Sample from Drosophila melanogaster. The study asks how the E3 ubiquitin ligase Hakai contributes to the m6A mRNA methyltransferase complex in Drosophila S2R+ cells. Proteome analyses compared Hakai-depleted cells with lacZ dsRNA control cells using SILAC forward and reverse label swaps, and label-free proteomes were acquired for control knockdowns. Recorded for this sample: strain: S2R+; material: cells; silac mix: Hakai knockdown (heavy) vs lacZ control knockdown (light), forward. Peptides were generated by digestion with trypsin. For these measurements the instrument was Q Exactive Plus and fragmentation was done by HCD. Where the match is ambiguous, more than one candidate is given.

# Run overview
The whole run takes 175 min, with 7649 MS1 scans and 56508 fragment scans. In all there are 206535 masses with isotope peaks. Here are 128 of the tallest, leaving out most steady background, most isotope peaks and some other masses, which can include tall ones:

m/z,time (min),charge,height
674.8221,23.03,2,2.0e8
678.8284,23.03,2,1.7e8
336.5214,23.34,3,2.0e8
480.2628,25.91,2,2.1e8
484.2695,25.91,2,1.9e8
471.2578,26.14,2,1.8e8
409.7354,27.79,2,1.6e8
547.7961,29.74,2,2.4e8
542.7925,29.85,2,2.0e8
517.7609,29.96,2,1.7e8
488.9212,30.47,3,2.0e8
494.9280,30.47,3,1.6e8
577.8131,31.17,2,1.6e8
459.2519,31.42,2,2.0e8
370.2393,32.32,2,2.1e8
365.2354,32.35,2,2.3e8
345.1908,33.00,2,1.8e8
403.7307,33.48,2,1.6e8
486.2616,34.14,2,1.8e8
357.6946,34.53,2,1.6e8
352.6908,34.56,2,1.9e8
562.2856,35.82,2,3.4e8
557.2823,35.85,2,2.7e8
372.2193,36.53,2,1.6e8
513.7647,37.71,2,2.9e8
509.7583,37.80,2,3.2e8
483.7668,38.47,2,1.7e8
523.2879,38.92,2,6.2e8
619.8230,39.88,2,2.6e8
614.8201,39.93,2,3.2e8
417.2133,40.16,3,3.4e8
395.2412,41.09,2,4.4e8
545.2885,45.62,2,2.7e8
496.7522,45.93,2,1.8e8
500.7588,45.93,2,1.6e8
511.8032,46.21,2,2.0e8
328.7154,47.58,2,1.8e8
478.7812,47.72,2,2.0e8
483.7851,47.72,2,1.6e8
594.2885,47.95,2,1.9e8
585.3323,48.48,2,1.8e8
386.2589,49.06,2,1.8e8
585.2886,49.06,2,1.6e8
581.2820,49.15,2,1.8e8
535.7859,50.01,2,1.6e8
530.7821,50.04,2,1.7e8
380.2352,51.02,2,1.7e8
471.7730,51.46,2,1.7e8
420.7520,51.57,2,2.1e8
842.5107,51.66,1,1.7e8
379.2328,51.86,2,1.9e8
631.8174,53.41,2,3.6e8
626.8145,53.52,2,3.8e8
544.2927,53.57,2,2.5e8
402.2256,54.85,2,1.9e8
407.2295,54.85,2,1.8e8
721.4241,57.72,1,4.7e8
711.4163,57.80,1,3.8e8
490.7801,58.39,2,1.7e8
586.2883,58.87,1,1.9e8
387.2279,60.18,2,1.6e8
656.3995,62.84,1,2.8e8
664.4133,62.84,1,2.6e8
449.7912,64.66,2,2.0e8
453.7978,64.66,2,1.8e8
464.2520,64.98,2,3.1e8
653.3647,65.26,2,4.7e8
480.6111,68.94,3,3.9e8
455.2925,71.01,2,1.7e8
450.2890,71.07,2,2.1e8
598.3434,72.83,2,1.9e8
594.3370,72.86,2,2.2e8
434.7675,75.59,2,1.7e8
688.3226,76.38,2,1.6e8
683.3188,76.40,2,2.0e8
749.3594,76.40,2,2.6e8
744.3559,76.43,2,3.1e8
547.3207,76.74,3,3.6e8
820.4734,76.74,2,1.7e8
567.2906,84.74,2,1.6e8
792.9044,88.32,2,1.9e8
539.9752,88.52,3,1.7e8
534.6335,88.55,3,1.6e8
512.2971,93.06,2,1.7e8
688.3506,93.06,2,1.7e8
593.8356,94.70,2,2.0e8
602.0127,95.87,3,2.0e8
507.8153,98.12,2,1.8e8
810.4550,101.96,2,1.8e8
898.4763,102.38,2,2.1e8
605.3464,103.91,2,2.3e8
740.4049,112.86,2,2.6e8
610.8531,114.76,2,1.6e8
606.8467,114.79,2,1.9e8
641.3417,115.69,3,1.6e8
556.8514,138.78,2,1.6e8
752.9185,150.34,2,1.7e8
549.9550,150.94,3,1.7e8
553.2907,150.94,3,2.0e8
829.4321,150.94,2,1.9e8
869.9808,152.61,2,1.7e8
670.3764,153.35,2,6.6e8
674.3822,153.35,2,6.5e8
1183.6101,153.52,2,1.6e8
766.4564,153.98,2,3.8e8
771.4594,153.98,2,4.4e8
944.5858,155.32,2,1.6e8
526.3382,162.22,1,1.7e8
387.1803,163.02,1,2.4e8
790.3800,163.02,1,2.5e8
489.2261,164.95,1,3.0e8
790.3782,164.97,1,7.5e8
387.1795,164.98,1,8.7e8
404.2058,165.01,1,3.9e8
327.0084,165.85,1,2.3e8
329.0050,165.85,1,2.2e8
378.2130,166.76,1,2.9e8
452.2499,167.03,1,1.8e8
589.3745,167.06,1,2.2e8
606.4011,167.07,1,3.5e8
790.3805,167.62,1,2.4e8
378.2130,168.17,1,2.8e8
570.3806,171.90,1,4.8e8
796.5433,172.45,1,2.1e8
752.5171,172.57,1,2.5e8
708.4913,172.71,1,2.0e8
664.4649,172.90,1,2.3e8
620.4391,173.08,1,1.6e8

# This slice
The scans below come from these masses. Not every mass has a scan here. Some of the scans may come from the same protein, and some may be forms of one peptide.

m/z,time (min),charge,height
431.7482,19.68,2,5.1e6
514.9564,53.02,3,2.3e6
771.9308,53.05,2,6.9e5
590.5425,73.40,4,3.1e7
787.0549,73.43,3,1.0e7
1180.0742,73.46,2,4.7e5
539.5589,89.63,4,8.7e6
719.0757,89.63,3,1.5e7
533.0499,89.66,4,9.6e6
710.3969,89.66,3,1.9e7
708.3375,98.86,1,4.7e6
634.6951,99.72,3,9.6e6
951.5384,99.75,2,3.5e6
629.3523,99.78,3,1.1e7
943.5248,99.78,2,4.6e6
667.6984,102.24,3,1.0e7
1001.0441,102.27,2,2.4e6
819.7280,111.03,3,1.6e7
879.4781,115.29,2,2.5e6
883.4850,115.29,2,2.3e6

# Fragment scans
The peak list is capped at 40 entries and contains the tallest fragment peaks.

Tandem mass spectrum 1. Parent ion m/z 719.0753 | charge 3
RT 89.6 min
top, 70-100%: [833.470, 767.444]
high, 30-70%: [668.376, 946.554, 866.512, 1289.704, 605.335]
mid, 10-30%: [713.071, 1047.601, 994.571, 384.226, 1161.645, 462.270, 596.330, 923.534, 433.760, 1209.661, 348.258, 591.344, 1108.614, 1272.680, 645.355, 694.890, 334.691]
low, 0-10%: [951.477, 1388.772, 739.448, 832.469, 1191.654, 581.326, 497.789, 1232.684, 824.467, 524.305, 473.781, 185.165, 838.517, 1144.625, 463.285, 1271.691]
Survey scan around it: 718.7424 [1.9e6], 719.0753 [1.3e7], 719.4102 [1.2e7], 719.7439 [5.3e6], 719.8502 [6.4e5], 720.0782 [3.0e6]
Proposed sequence: SR[+10.0083]VPFAVVGANTIIEQDGK[+8.0142]K[+8.0142]
Confidence: 0.99
Fragment assignments:
b6^2+: 334.691
y3: 348.258
b7^2+: 384.226
b8^2+: 433.760
b9^2+: 462.270
y4: 463.285
y8^2+: 473.781
b10^2+: 497.789
y9^2+: 524.305
y10^2+: 581.326
y5: 591.344
b12-H2O^2+: 596.330
b12^2+: 605.335
y12^2+: 645.355
b6: 668.376
y13^2+: 694.890
precursor-H2O^3+: 713.071
a7: 739.448
b7: 767.444
y7: 833.470
a8: 838.517
b8: 866.512
b9: 923.534
y8: 946.554
b10: 994.571
y9: 1047.601
b11: 1108.614
y10-NH3: 1144.625
y10: 1161.645
b12-H2O: 1191.654
b12: 1209.661
y11: 1232.684
y12-H2O: 1271.691
y12-NH3: 1272.680
y12: 1289.704
y13: 1388.772

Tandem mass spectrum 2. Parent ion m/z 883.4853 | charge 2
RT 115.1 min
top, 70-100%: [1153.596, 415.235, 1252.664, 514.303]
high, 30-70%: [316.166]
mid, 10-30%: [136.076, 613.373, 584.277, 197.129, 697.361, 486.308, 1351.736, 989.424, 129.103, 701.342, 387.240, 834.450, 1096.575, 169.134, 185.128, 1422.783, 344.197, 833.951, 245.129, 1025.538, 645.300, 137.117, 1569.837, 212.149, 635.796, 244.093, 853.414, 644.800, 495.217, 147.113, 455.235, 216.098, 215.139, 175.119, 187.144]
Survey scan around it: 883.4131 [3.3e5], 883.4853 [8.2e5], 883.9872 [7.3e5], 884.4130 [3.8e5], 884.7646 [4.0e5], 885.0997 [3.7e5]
Proposed sequence: VPFAVVGANTIIEQDGK[+8.0142]
Confidence: 0.99
Fragment assignments:
y1-H2O: 137.117
a2: 169.134
internal TI-CO: 187.144
b2: 197.129
y2: 212.149
internal TI: 215.139
internal NT: 216.098
internal QD: 244.093
internal PF: 245.129
internal PFA: 316.166
b3: 344.197
a4: 387.240
b4: 415.235
y4: 455.235
a5: 486.308
b5: 514.303
y5: 584.277
b6: 613.373
y6: 697.361
y16^2+: 833.951
y16^2+ isotope: 834.450
y9: 1025.538
y10: 1096.575
y11: 1153.596
y12: 1252.664
y13: 1351.736
y14: 1422.783
y15: 1569.837

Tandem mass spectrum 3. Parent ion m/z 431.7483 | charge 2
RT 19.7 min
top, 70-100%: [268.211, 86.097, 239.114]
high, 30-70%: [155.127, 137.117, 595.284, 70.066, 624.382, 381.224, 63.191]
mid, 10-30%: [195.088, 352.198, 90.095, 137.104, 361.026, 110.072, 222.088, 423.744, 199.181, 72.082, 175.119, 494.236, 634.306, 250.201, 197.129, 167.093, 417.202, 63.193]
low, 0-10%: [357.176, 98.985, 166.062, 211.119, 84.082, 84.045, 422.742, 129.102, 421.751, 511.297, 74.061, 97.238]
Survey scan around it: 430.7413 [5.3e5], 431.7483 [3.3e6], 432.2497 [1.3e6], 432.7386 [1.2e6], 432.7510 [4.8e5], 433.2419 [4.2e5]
Proposed sequence: THLQDLK[+8.0142]
Confidence: 0.99
Fragment assignments:
a1: 74.061
imm(Q-NH3): 84.045
imm(L/I): 86.097
imm(H): 110.072
y1-H2O: 137.117
y1: 155.127
a2: 211.119
b2: 239.114
y2-H2O: 250.201
y2: 268.211
b3: 352.198
internal LQD: 357.176
y6^2+: 381.224
precursor-H2O^2+: 422.742
internal HLQD: 494.236
y4: 511.297
b5: 595.284
y5: 624.382

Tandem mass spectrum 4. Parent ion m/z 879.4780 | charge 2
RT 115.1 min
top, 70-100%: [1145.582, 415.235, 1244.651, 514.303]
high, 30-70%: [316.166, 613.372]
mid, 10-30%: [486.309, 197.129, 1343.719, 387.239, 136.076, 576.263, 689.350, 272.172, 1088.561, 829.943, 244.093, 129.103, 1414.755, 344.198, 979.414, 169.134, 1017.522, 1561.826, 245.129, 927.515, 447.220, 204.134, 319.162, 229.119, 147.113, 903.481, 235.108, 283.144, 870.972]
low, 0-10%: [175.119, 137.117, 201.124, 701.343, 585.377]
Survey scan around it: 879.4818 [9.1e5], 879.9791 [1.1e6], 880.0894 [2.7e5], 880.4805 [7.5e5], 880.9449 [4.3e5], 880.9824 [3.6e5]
Against scan 2, this peptide measures about 8.01 Da lighter. The peaks in common include scan 2's b2, b3, b4, b5 and b6. Shifted by that mass: that scan's y2 to 204.134, y4 to 447.220, y5 to 576.263, y6 to 689.350, y9 to 1017.522.
Proposed sequence: VPFAVVGANTIIEQDGK
Confidence: 0.99
Fragment assignments:
y1-H2O: 129.103
y1: 147.113
a2: 169.134
b2: 197.129
y2: 204.134
internal QD: 244.093
internal PF: 245.129
internal PFA: 316.166
y3: 319.162
b3: 344.198
a4: 387.239
b4: 415.235
y4: 447.220
a5: 486.309
b5: 514.303
y5: 576.263
a6: 585.377
b6: 613.372
y6: 689.350
y16^2+: 829.943
precursor-NH3^2+: 870.972
y8: 903.481
y9: 1017.522
y10: 1088.561
y11: 1145.582
y12: 1244.651
y13: 1343.719
y14: 1414.755
y15: 1561.826

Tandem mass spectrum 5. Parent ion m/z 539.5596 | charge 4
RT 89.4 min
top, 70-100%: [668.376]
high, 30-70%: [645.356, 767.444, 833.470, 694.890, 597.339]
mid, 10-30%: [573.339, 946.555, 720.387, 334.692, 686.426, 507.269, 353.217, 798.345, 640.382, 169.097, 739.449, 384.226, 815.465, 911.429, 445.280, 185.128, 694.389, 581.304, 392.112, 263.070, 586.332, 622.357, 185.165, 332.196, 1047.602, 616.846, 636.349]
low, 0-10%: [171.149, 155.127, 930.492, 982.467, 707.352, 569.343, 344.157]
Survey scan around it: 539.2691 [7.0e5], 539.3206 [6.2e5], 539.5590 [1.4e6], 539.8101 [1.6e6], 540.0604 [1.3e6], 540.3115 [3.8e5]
The same neutral mass as scan 1, at another charge and at about the same time. Shared peaks include that scan's b6^2+, b7, b7^2+, y7, y8, y9, y12^2+ and y13^2+.
Proposed sequence: SR[+10.0083]VPFAVVGANTIIEQDGK[+8.0142]K[+8.0142]
Confidence: 0.99
Fragment assignments:
y1: 155.127
b6^2+: 334.692
internal GANT: 344.157
b3: 353.217
b7^2+: 384.226
a5: 569.343
y5-H2O: 573.339
b5: 597.339
y11^2+: 616.846
y12-H2O^2+: 636.349
a6: 640.382
y12^2+: 645.356
b6: 668.376
y13^2+: 694.890
y6: 720.387
a7: 739.449
b7: 767.444
y7-H2O: 815.465
y7: 833.470
y8: 946.555
y9: 1047.602

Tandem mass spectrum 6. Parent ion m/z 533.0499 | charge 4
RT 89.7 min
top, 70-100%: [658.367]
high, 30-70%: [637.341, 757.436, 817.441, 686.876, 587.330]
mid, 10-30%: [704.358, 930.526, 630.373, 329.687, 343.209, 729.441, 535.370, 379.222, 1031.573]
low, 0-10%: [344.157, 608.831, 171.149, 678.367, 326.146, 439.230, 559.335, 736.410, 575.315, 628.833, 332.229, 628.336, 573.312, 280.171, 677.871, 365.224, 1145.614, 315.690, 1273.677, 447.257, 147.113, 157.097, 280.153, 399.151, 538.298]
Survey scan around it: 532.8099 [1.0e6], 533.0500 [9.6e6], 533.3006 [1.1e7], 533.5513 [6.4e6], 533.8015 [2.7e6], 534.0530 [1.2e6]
Proposed sequence: SRVPFAVVGANTIIEQDGKK
Confidence: 0.99
Fragment assignments:
y1: 147.113
internal VG: 157.097
b6^2+: 329.687
y3: 332.229
b3: 343.209
internal GANT: 344.157
b7^2+: 379.222
y4: 447.257
a5: 559.335
y10^2+: 573.312
y5: 575.315
b5: 587.330
y11^2+: 608.831
y12-H2O^2+: 628.336
y12-NH3^2+: 628.833
a6: 630.373
y12^2+: 637.341
b6: 658.367
y13-H2O^2+: 677.871
y13-NH3^2+: 678.367
y13^2+: 686.876
y6: 704.358
a7: 729.441
y14^2+: 736.410
b7: 757.436
y7: 817.441
y8: 930.526
y9: 1031.573
y10: 1145.614
y12: 1273.677

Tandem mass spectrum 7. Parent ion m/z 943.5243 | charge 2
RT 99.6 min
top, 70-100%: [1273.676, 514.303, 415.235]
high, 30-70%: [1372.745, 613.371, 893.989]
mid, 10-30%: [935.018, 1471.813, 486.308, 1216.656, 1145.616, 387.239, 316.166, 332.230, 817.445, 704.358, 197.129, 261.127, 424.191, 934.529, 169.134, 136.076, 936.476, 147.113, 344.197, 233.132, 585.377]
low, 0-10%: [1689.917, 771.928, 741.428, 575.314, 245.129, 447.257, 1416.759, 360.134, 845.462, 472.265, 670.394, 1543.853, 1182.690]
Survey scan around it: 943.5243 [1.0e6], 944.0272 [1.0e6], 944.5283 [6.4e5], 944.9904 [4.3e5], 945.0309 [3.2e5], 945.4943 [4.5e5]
Against scan 4, the neutral mass is about 128.09 Da heavier. Recurring here: that scan's b2, b3, b4, b5, b6 and y1. Moved by the same mass: that scan's y2 to 332.230 (y3 here), y3 to 447.257 (y4 here), y4 to 575.314 (y5 here), y5 to 704.358 (y6 here), y6 to 817.445 (y7 here).
Proposed sequence: VPFAVVGANTIIEQDGKK
Confidence: 0.99
Fragment assignments:
y1: 147.113
a2: 169.134
b2: 197.129
internal PF: 245.129
internal PFA: 316.166
y3: 332.230
b3: 344.197
a4: 387.239
b4: 415.235
y4: 447.257
a5: 486.308
b5: 514.303
y5: 575.314
a6: 585.377
b6: 613.371
b7: 670.394
y6: 704.358
b8: 741.428
y15^2+: 771.928
y7: 817.445
y16^2+: 845.462
y17^2+: 893.989
precursor-NH3^2+: 935.018
y10: 1145.616
b12: 1182.690
y11: 1216.656
y12: 1273.676
y13: 1372.745
y14: 1471.813
y16: 1689.917

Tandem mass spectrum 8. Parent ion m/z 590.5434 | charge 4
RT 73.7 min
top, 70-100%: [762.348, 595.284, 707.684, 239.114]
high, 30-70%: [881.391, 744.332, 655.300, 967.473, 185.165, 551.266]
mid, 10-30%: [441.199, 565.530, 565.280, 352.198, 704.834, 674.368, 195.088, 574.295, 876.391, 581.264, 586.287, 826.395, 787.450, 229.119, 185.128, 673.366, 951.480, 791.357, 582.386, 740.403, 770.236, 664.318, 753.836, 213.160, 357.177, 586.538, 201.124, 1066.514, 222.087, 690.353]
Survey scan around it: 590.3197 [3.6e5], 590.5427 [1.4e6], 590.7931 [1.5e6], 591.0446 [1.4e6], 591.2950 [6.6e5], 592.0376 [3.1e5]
Relative to scan 3, this peptide measures about 1496.66 Da heavier. The peaks in common include scan 3's b2, b3 and b5.
Proposed sequence: THLQDLKDVTNNVHYENYR
Confidence: 0.99
Fragment assignments:
internal VT: 201.124
internal DL: 229.119
b2: 239.114
b3: 352.198
internal LQD: 357.177
y6^2+: 441.199
y13^3+: 551.266
y18^4+: 565.280
y18^4+ isotope: 565.530
y4: 581.264
precursor-NH3^4+: 586.287
precursor-NH3^4+ isotope: 586.538
b5: 595.284
y10^2+: 655.300
b12^2+: 690.353
y11^2+: 704.834
y17^3+: 707.684
y5: 744.332
y12-NH3^2+: 753.836
y12^2+: 762.348
y13^2+: 826.395
y6: 881.391

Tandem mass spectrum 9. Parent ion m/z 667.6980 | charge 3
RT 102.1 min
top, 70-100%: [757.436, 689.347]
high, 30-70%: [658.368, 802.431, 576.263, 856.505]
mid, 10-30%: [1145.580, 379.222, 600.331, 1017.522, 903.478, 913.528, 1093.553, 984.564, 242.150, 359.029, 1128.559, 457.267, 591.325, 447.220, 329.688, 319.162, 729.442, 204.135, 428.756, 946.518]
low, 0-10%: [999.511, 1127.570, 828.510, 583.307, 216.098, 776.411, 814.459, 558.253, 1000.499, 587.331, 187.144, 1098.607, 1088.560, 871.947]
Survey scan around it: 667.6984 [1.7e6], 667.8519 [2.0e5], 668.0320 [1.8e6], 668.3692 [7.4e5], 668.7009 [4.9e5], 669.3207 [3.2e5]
Relative to scan 6, the neutral mass is about 128.10 Da lighter. The peaks in common include scan 6's b5, b6, b6^2+, b7 and b7^2+. Moved by the same mass: scan 6's y3 to 204.135 (y2 here), y4 to 319.162 (y3 here), y5 to 447.220 (y4 here), y6 to 576.263 (y5 here), y7 to 689.347 (y6 here).
Proposed sequence: SRVPFAVVGANTIIEQDGK
Confidence: 0.99
Fragment assignments:
y2: 204.135
internal NT: 216.098
y3: 319.162
b6^2+: 329.688
b7^2+: 379.222
b8^2+: 428.756
y4: 447.220
b9^2+: 457.267
y5-H2O: 558.253
y5: 576.263
b5: 587.331
b12-H2O^2+: 591.325
b12^2+: 600.331
b6: 658.368
y6: 689.347
a7: 729.442
b7: 757.436
y7: 802.431
a8: 828.510
b8: 856.505
y8: 903.478
b9: 913.528
b10: 984.564
y9-H2O: 999.511
y9-NH3: 1000.499
y9: 1017.522
y10: 1088.560
b11: 1098.607
y11-H2O: 1127.570
y11-NH3: 1128.559
y11: 1145.580

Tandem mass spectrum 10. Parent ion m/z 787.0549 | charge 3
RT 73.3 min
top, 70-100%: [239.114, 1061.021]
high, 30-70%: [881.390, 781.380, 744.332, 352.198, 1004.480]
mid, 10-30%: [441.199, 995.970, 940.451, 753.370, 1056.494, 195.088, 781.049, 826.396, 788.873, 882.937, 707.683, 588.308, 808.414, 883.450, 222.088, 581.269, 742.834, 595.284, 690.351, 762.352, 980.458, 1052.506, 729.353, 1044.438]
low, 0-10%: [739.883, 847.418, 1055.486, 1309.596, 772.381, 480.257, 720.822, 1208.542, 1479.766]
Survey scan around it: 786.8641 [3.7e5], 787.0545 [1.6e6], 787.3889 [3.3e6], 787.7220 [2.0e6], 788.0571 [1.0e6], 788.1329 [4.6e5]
The same neutral mass as scan 8, in a different charge state and at about the same time. The peaks in common include that scan's b12^2+, y4, y5, y6, y6^2+, y12^2+, y13^2+ and y17^3+.
Proposed sequence: THLQDLKDVTNNVHYENYR
Confidence: 0.99
Fragment assignments:
b2: 239.114
b3: 352.198
y6^2+: 441.199
b4: 480.257
y4: 581.269
b5: 595.284
b12^2+: 690.351
y17^3+: 707.683
b13^2+: 739.883
y5: 744.332
y18^3+: 753.370
y12^2+: 762.352
precursor-H2O^3+: 781.049
precursor-NH3^3+: 781.380
b14^2+: 808.414
y13^2+: 826.396
y6: 881.390
y14^2+: 882.937
y15^2+: 940.451
y7: 980.458
y16-NH3^2+: 995.970
y16^2+: 1004.480
y17-NH3^2+: 1052.506
y17^2+: 1061.021
y9: 1208.542
y10: 1309.596

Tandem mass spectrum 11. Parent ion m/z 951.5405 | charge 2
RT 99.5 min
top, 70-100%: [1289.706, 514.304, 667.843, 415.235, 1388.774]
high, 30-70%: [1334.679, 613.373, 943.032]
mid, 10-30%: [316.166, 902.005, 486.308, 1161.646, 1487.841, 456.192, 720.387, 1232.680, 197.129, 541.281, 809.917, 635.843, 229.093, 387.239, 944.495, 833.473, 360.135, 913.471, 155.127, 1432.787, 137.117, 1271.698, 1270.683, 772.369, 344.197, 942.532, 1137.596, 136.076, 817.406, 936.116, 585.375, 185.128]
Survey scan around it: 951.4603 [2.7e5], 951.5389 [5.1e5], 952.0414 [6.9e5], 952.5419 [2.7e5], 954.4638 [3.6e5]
Compared with scan 7, the neutral mass is about 16.03 Da heavier. The peaks in common include scan 7's b2, b3, b4, b5 and b6. Moved by the same mass: scan 7's y6 to 720.387, y7 to 833.473, y10 to 1161.646, y11 to 1232.680, y12 to 1289.706.
Proposed sequence: VPFAVVGANTIIEQDGK[+8.0142]K[+8.0142]
Confidence: 0.99
Fragment assignments:
y1-H2O: 137.117
y1: 155.127
b2: 197.129
internal PFA: 316.166
b3: 344.197
a4: 387.239
b4: 415.235
a5: 486.308
b5: 514.304
a6: 585.375
b6: 613.373
y6: 720.387
y7: 833.473
y17^2+: 902.005
precursor-H2O^2+: 942.532
precursor-NH3^2+: 943.032
y10: 1161.646
y11: 1232.680
y12-H2O: 1271.698
y12: 1289.706
y13: 1388.774
y14: 1487.841

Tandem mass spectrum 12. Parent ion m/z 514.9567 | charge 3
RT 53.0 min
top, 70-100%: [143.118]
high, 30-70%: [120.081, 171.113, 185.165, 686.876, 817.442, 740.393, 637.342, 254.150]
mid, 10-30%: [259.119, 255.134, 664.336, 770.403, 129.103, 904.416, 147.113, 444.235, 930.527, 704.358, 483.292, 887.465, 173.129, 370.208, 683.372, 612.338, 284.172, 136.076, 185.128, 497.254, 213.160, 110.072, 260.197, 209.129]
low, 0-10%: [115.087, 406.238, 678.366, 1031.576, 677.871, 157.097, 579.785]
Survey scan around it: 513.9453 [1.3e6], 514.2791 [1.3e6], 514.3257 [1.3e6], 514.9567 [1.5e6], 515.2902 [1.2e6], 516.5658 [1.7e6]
Compared with scan 7, the neutral mass is about 343.19 Da lighter. The peaks in common include that scan's y1, y6 and y7. Moved by the same mass: scan 7's b5 to 171.113 (b2 here).
Proposed sequence: AVVGANTIIEQDGKK
Confidence: 0.99
Fragment assignments:
y1-H2O: 129.103
a2: 143.118
y1: 147.113
b2: 171.113
y12^2+: 637.342
y13-H2O^2+: 677.871
y13-NH3^2+: 678.366
y13^2+: 686.876
y6: 704.358
y7: 817.442
y8: 930.527
y9: 1031.576

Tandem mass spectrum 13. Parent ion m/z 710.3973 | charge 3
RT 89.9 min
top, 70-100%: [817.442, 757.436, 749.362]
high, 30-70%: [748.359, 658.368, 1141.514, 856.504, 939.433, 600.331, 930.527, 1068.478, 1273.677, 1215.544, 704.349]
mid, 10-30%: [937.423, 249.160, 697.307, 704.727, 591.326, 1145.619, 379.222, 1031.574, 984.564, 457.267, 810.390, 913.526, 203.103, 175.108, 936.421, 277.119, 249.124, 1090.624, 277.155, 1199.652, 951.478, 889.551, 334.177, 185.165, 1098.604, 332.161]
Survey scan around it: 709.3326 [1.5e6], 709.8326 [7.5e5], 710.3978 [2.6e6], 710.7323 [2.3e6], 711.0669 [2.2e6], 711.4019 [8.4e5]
Same neutral mass as scan 6, at another charge and at about the same time. The peaks in common include that scan's b6, b7, b7^2+, y7, y8, y9, y10 and y12.
Proposed sequence: SRVPFAVVGANTIIEQDGKK
Confidence: 0.90
Fragment assignments:
b7^2+: 379.222
b9^2+: 457.267
b12-H2O^2+: 591.326
b12^2+: 600.331
b6: 658.368
precursor-NH3^3+: 704.727
b7: 757.436
y7: 817.442
b8: 856.504
b9: 913.526
y8: 930.527
b10: 984.564
y9: 1031.574
b11: 1098.604
y10: 1145.619
b12: 1199.652
y12: 1273.677

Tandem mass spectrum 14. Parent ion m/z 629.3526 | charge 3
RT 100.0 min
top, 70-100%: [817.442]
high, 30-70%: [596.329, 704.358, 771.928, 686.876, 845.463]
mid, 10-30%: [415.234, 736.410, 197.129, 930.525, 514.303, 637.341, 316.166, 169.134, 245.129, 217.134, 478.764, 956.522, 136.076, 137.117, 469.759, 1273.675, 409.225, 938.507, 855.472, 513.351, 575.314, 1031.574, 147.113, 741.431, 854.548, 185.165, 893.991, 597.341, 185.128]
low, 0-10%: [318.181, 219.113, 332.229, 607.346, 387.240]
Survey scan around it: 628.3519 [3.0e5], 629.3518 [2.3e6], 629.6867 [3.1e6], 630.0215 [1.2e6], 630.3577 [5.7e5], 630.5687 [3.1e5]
The same neutral mass as scan 7, at another charge and at about the same time. Shared peaks include scan 7's y3, y5, y6, y7, y12, y15^2+, y16^2+ and y17^2+.
Proposed sequence: VPFAVVGANTIIEQDGKK
Confidence: 0.99
Fragment assignments:
y1: 147.113
a2: 169.134
b2: 197.129
internal PF-CO: 217.134
internal FA: 219.113
internal PF: 245.129
internal PFA: 316.166
internal FAV: 318.181
y3: 332.229
a4: 387.240
y7^2+: 409.225
b4: 415.234
b5: 514.303
y5: 575.314
y17^3+: 596.329
y12^2+: 637.341
y13^2+: 686.876
y6: 704.358
y14^2+: 736.410
b8: 741.431
y15^2+: 771.928
y7: 817.442
y16^2+: 845.463
b9: 855.472
y17^2+: 893.991
y8: 930.525
b10-H2O: 938.507
b10: 956.522
y9: 1031.574
y12: 1273.675

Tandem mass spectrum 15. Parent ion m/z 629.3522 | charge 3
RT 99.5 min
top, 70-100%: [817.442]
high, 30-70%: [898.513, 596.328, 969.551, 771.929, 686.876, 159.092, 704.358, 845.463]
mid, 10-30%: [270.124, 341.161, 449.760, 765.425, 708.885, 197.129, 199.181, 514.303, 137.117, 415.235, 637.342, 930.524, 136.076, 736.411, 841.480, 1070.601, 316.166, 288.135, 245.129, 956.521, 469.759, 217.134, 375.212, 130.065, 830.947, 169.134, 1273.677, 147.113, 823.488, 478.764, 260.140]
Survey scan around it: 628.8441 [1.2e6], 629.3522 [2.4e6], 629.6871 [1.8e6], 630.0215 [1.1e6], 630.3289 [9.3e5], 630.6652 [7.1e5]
The same neutral mass as scan 7, in a different charge state and at about the same time. The peaks in common include scan 7's b4, b5, y1, y6, y7, y12, y15^2+ and y16^2+.
Proposed sequence: VPFAVVGANTIIEQDGKK
Confidence: 0.99
Fragment assignments:
y1: 147.113
a2: 169.134
b2: 197.129
internal PF-CO: 217.134
internal PF: 245.129
internal PFA: 316.166
b4: 415.235
b5: 514.303
y17^3+: 596.328
y12^2+: 637.342
y13^2+: 686.876
y6: 704.358
y14^2+: 736.411
y15^2+: 771.929
y7: 817.442
y16^2+: 845.463
y8: 930.524
b10: 956.521
y12: 1273.677

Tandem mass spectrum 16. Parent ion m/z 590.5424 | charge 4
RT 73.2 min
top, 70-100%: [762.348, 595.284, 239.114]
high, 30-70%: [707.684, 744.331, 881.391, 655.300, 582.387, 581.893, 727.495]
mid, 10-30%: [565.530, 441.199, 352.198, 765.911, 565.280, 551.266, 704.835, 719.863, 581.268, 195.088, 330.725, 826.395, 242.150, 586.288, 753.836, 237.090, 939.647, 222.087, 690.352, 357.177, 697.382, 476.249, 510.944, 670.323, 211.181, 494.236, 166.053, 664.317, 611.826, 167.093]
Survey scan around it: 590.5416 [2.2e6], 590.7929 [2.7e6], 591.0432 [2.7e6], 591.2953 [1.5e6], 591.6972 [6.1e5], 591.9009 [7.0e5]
Same neutral mass as scan 10, at another charge and at about the same time. The peaks in common include scan 10's b12^2+, y4, y5, y6, y6^2+, y12^2+, y13^2+ and y17^3+.
Proposed sequence: THLQDLKDVTNNVHYENYR
Confidence: 0.99
Fragment assignments:
b2: 239.114
internal LQ: 242.150
b3: 352.198
internal LQD: 357.177
y6^2+: 441.199
b8^2+: 476.249
internal HLQD: 494.236
y13^3+: 551.266
y18^4+: 565.280
y18^4+ isotope: 565.530
y4: 581.268
precursor-NH3^4+: 586.288
b5: 595.284
y10^2+: 655.300
b12^2+: 690.352
y11^2+: 704.835
y17^3+: 707.684
y5: 744.331
y12-NH3^2+: 753.836
y12^2+: 762.348
y13^2+: 826.395
y6: 881.391

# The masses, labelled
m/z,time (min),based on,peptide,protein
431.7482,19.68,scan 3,THLQDLK[+8.0142],pnut
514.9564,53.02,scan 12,AVVGANTIIEQDGKK,pnut
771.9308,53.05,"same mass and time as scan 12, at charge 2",AVVGANTIIEQDGKK,pnut
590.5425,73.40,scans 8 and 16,THLQDLKDVTNNVHYENYR,pnut
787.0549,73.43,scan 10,THLQDLKDVTNNVHYENYR,pnut
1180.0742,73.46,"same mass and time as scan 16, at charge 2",THLQDLKDVTNNVHYENYR,pnut
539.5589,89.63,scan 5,SR[+10.0083]VPFAVVGANTIIEQDGK[+8.0142]K[+8.0142],pnut
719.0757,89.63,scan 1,SR[+10.0083]VPFAVVGANTIIEQDGK[+8.0142]K[+8.0142],pnut
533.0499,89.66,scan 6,SRVPFAVVGANTIIEQDGKK,pnut
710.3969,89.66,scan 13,SRVPFAVVGANTIIEQDGKK,pnut
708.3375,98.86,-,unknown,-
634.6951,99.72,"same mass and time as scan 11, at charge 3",VPFAVVGANTIIEQDGK[+8.0142]K[+8.0142],pnut
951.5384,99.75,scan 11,VPFAVVGANTIIEQDGK[+8.0142]K[+8.0142],pnut
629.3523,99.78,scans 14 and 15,VPFAVVGANTIIEQDGKK,pnut
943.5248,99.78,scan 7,VPFAVVGANTIIEQDGKK,pnut
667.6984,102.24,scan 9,SRVPFAVVGANTIIEQDGK,pnut
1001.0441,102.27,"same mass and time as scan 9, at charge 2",SRVPFAVVGANTIIEQDGK,pnut
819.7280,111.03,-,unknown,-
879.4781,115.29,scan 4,VPFAVVGANTIIEQDGK,pnut
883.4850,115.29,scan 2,VPFAVVGANTIIEQDGK[+8.0142],pnut

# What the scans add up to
- Scans 1, 2, 3, 4, 5, 6, 7, 8, 9, 10, 11, 12, 13, 14, 15 and 16: 7 peptides of Protein peanut (pnut, P40797). These scans cover residues 337-356 and 387-405 of its 539 residues.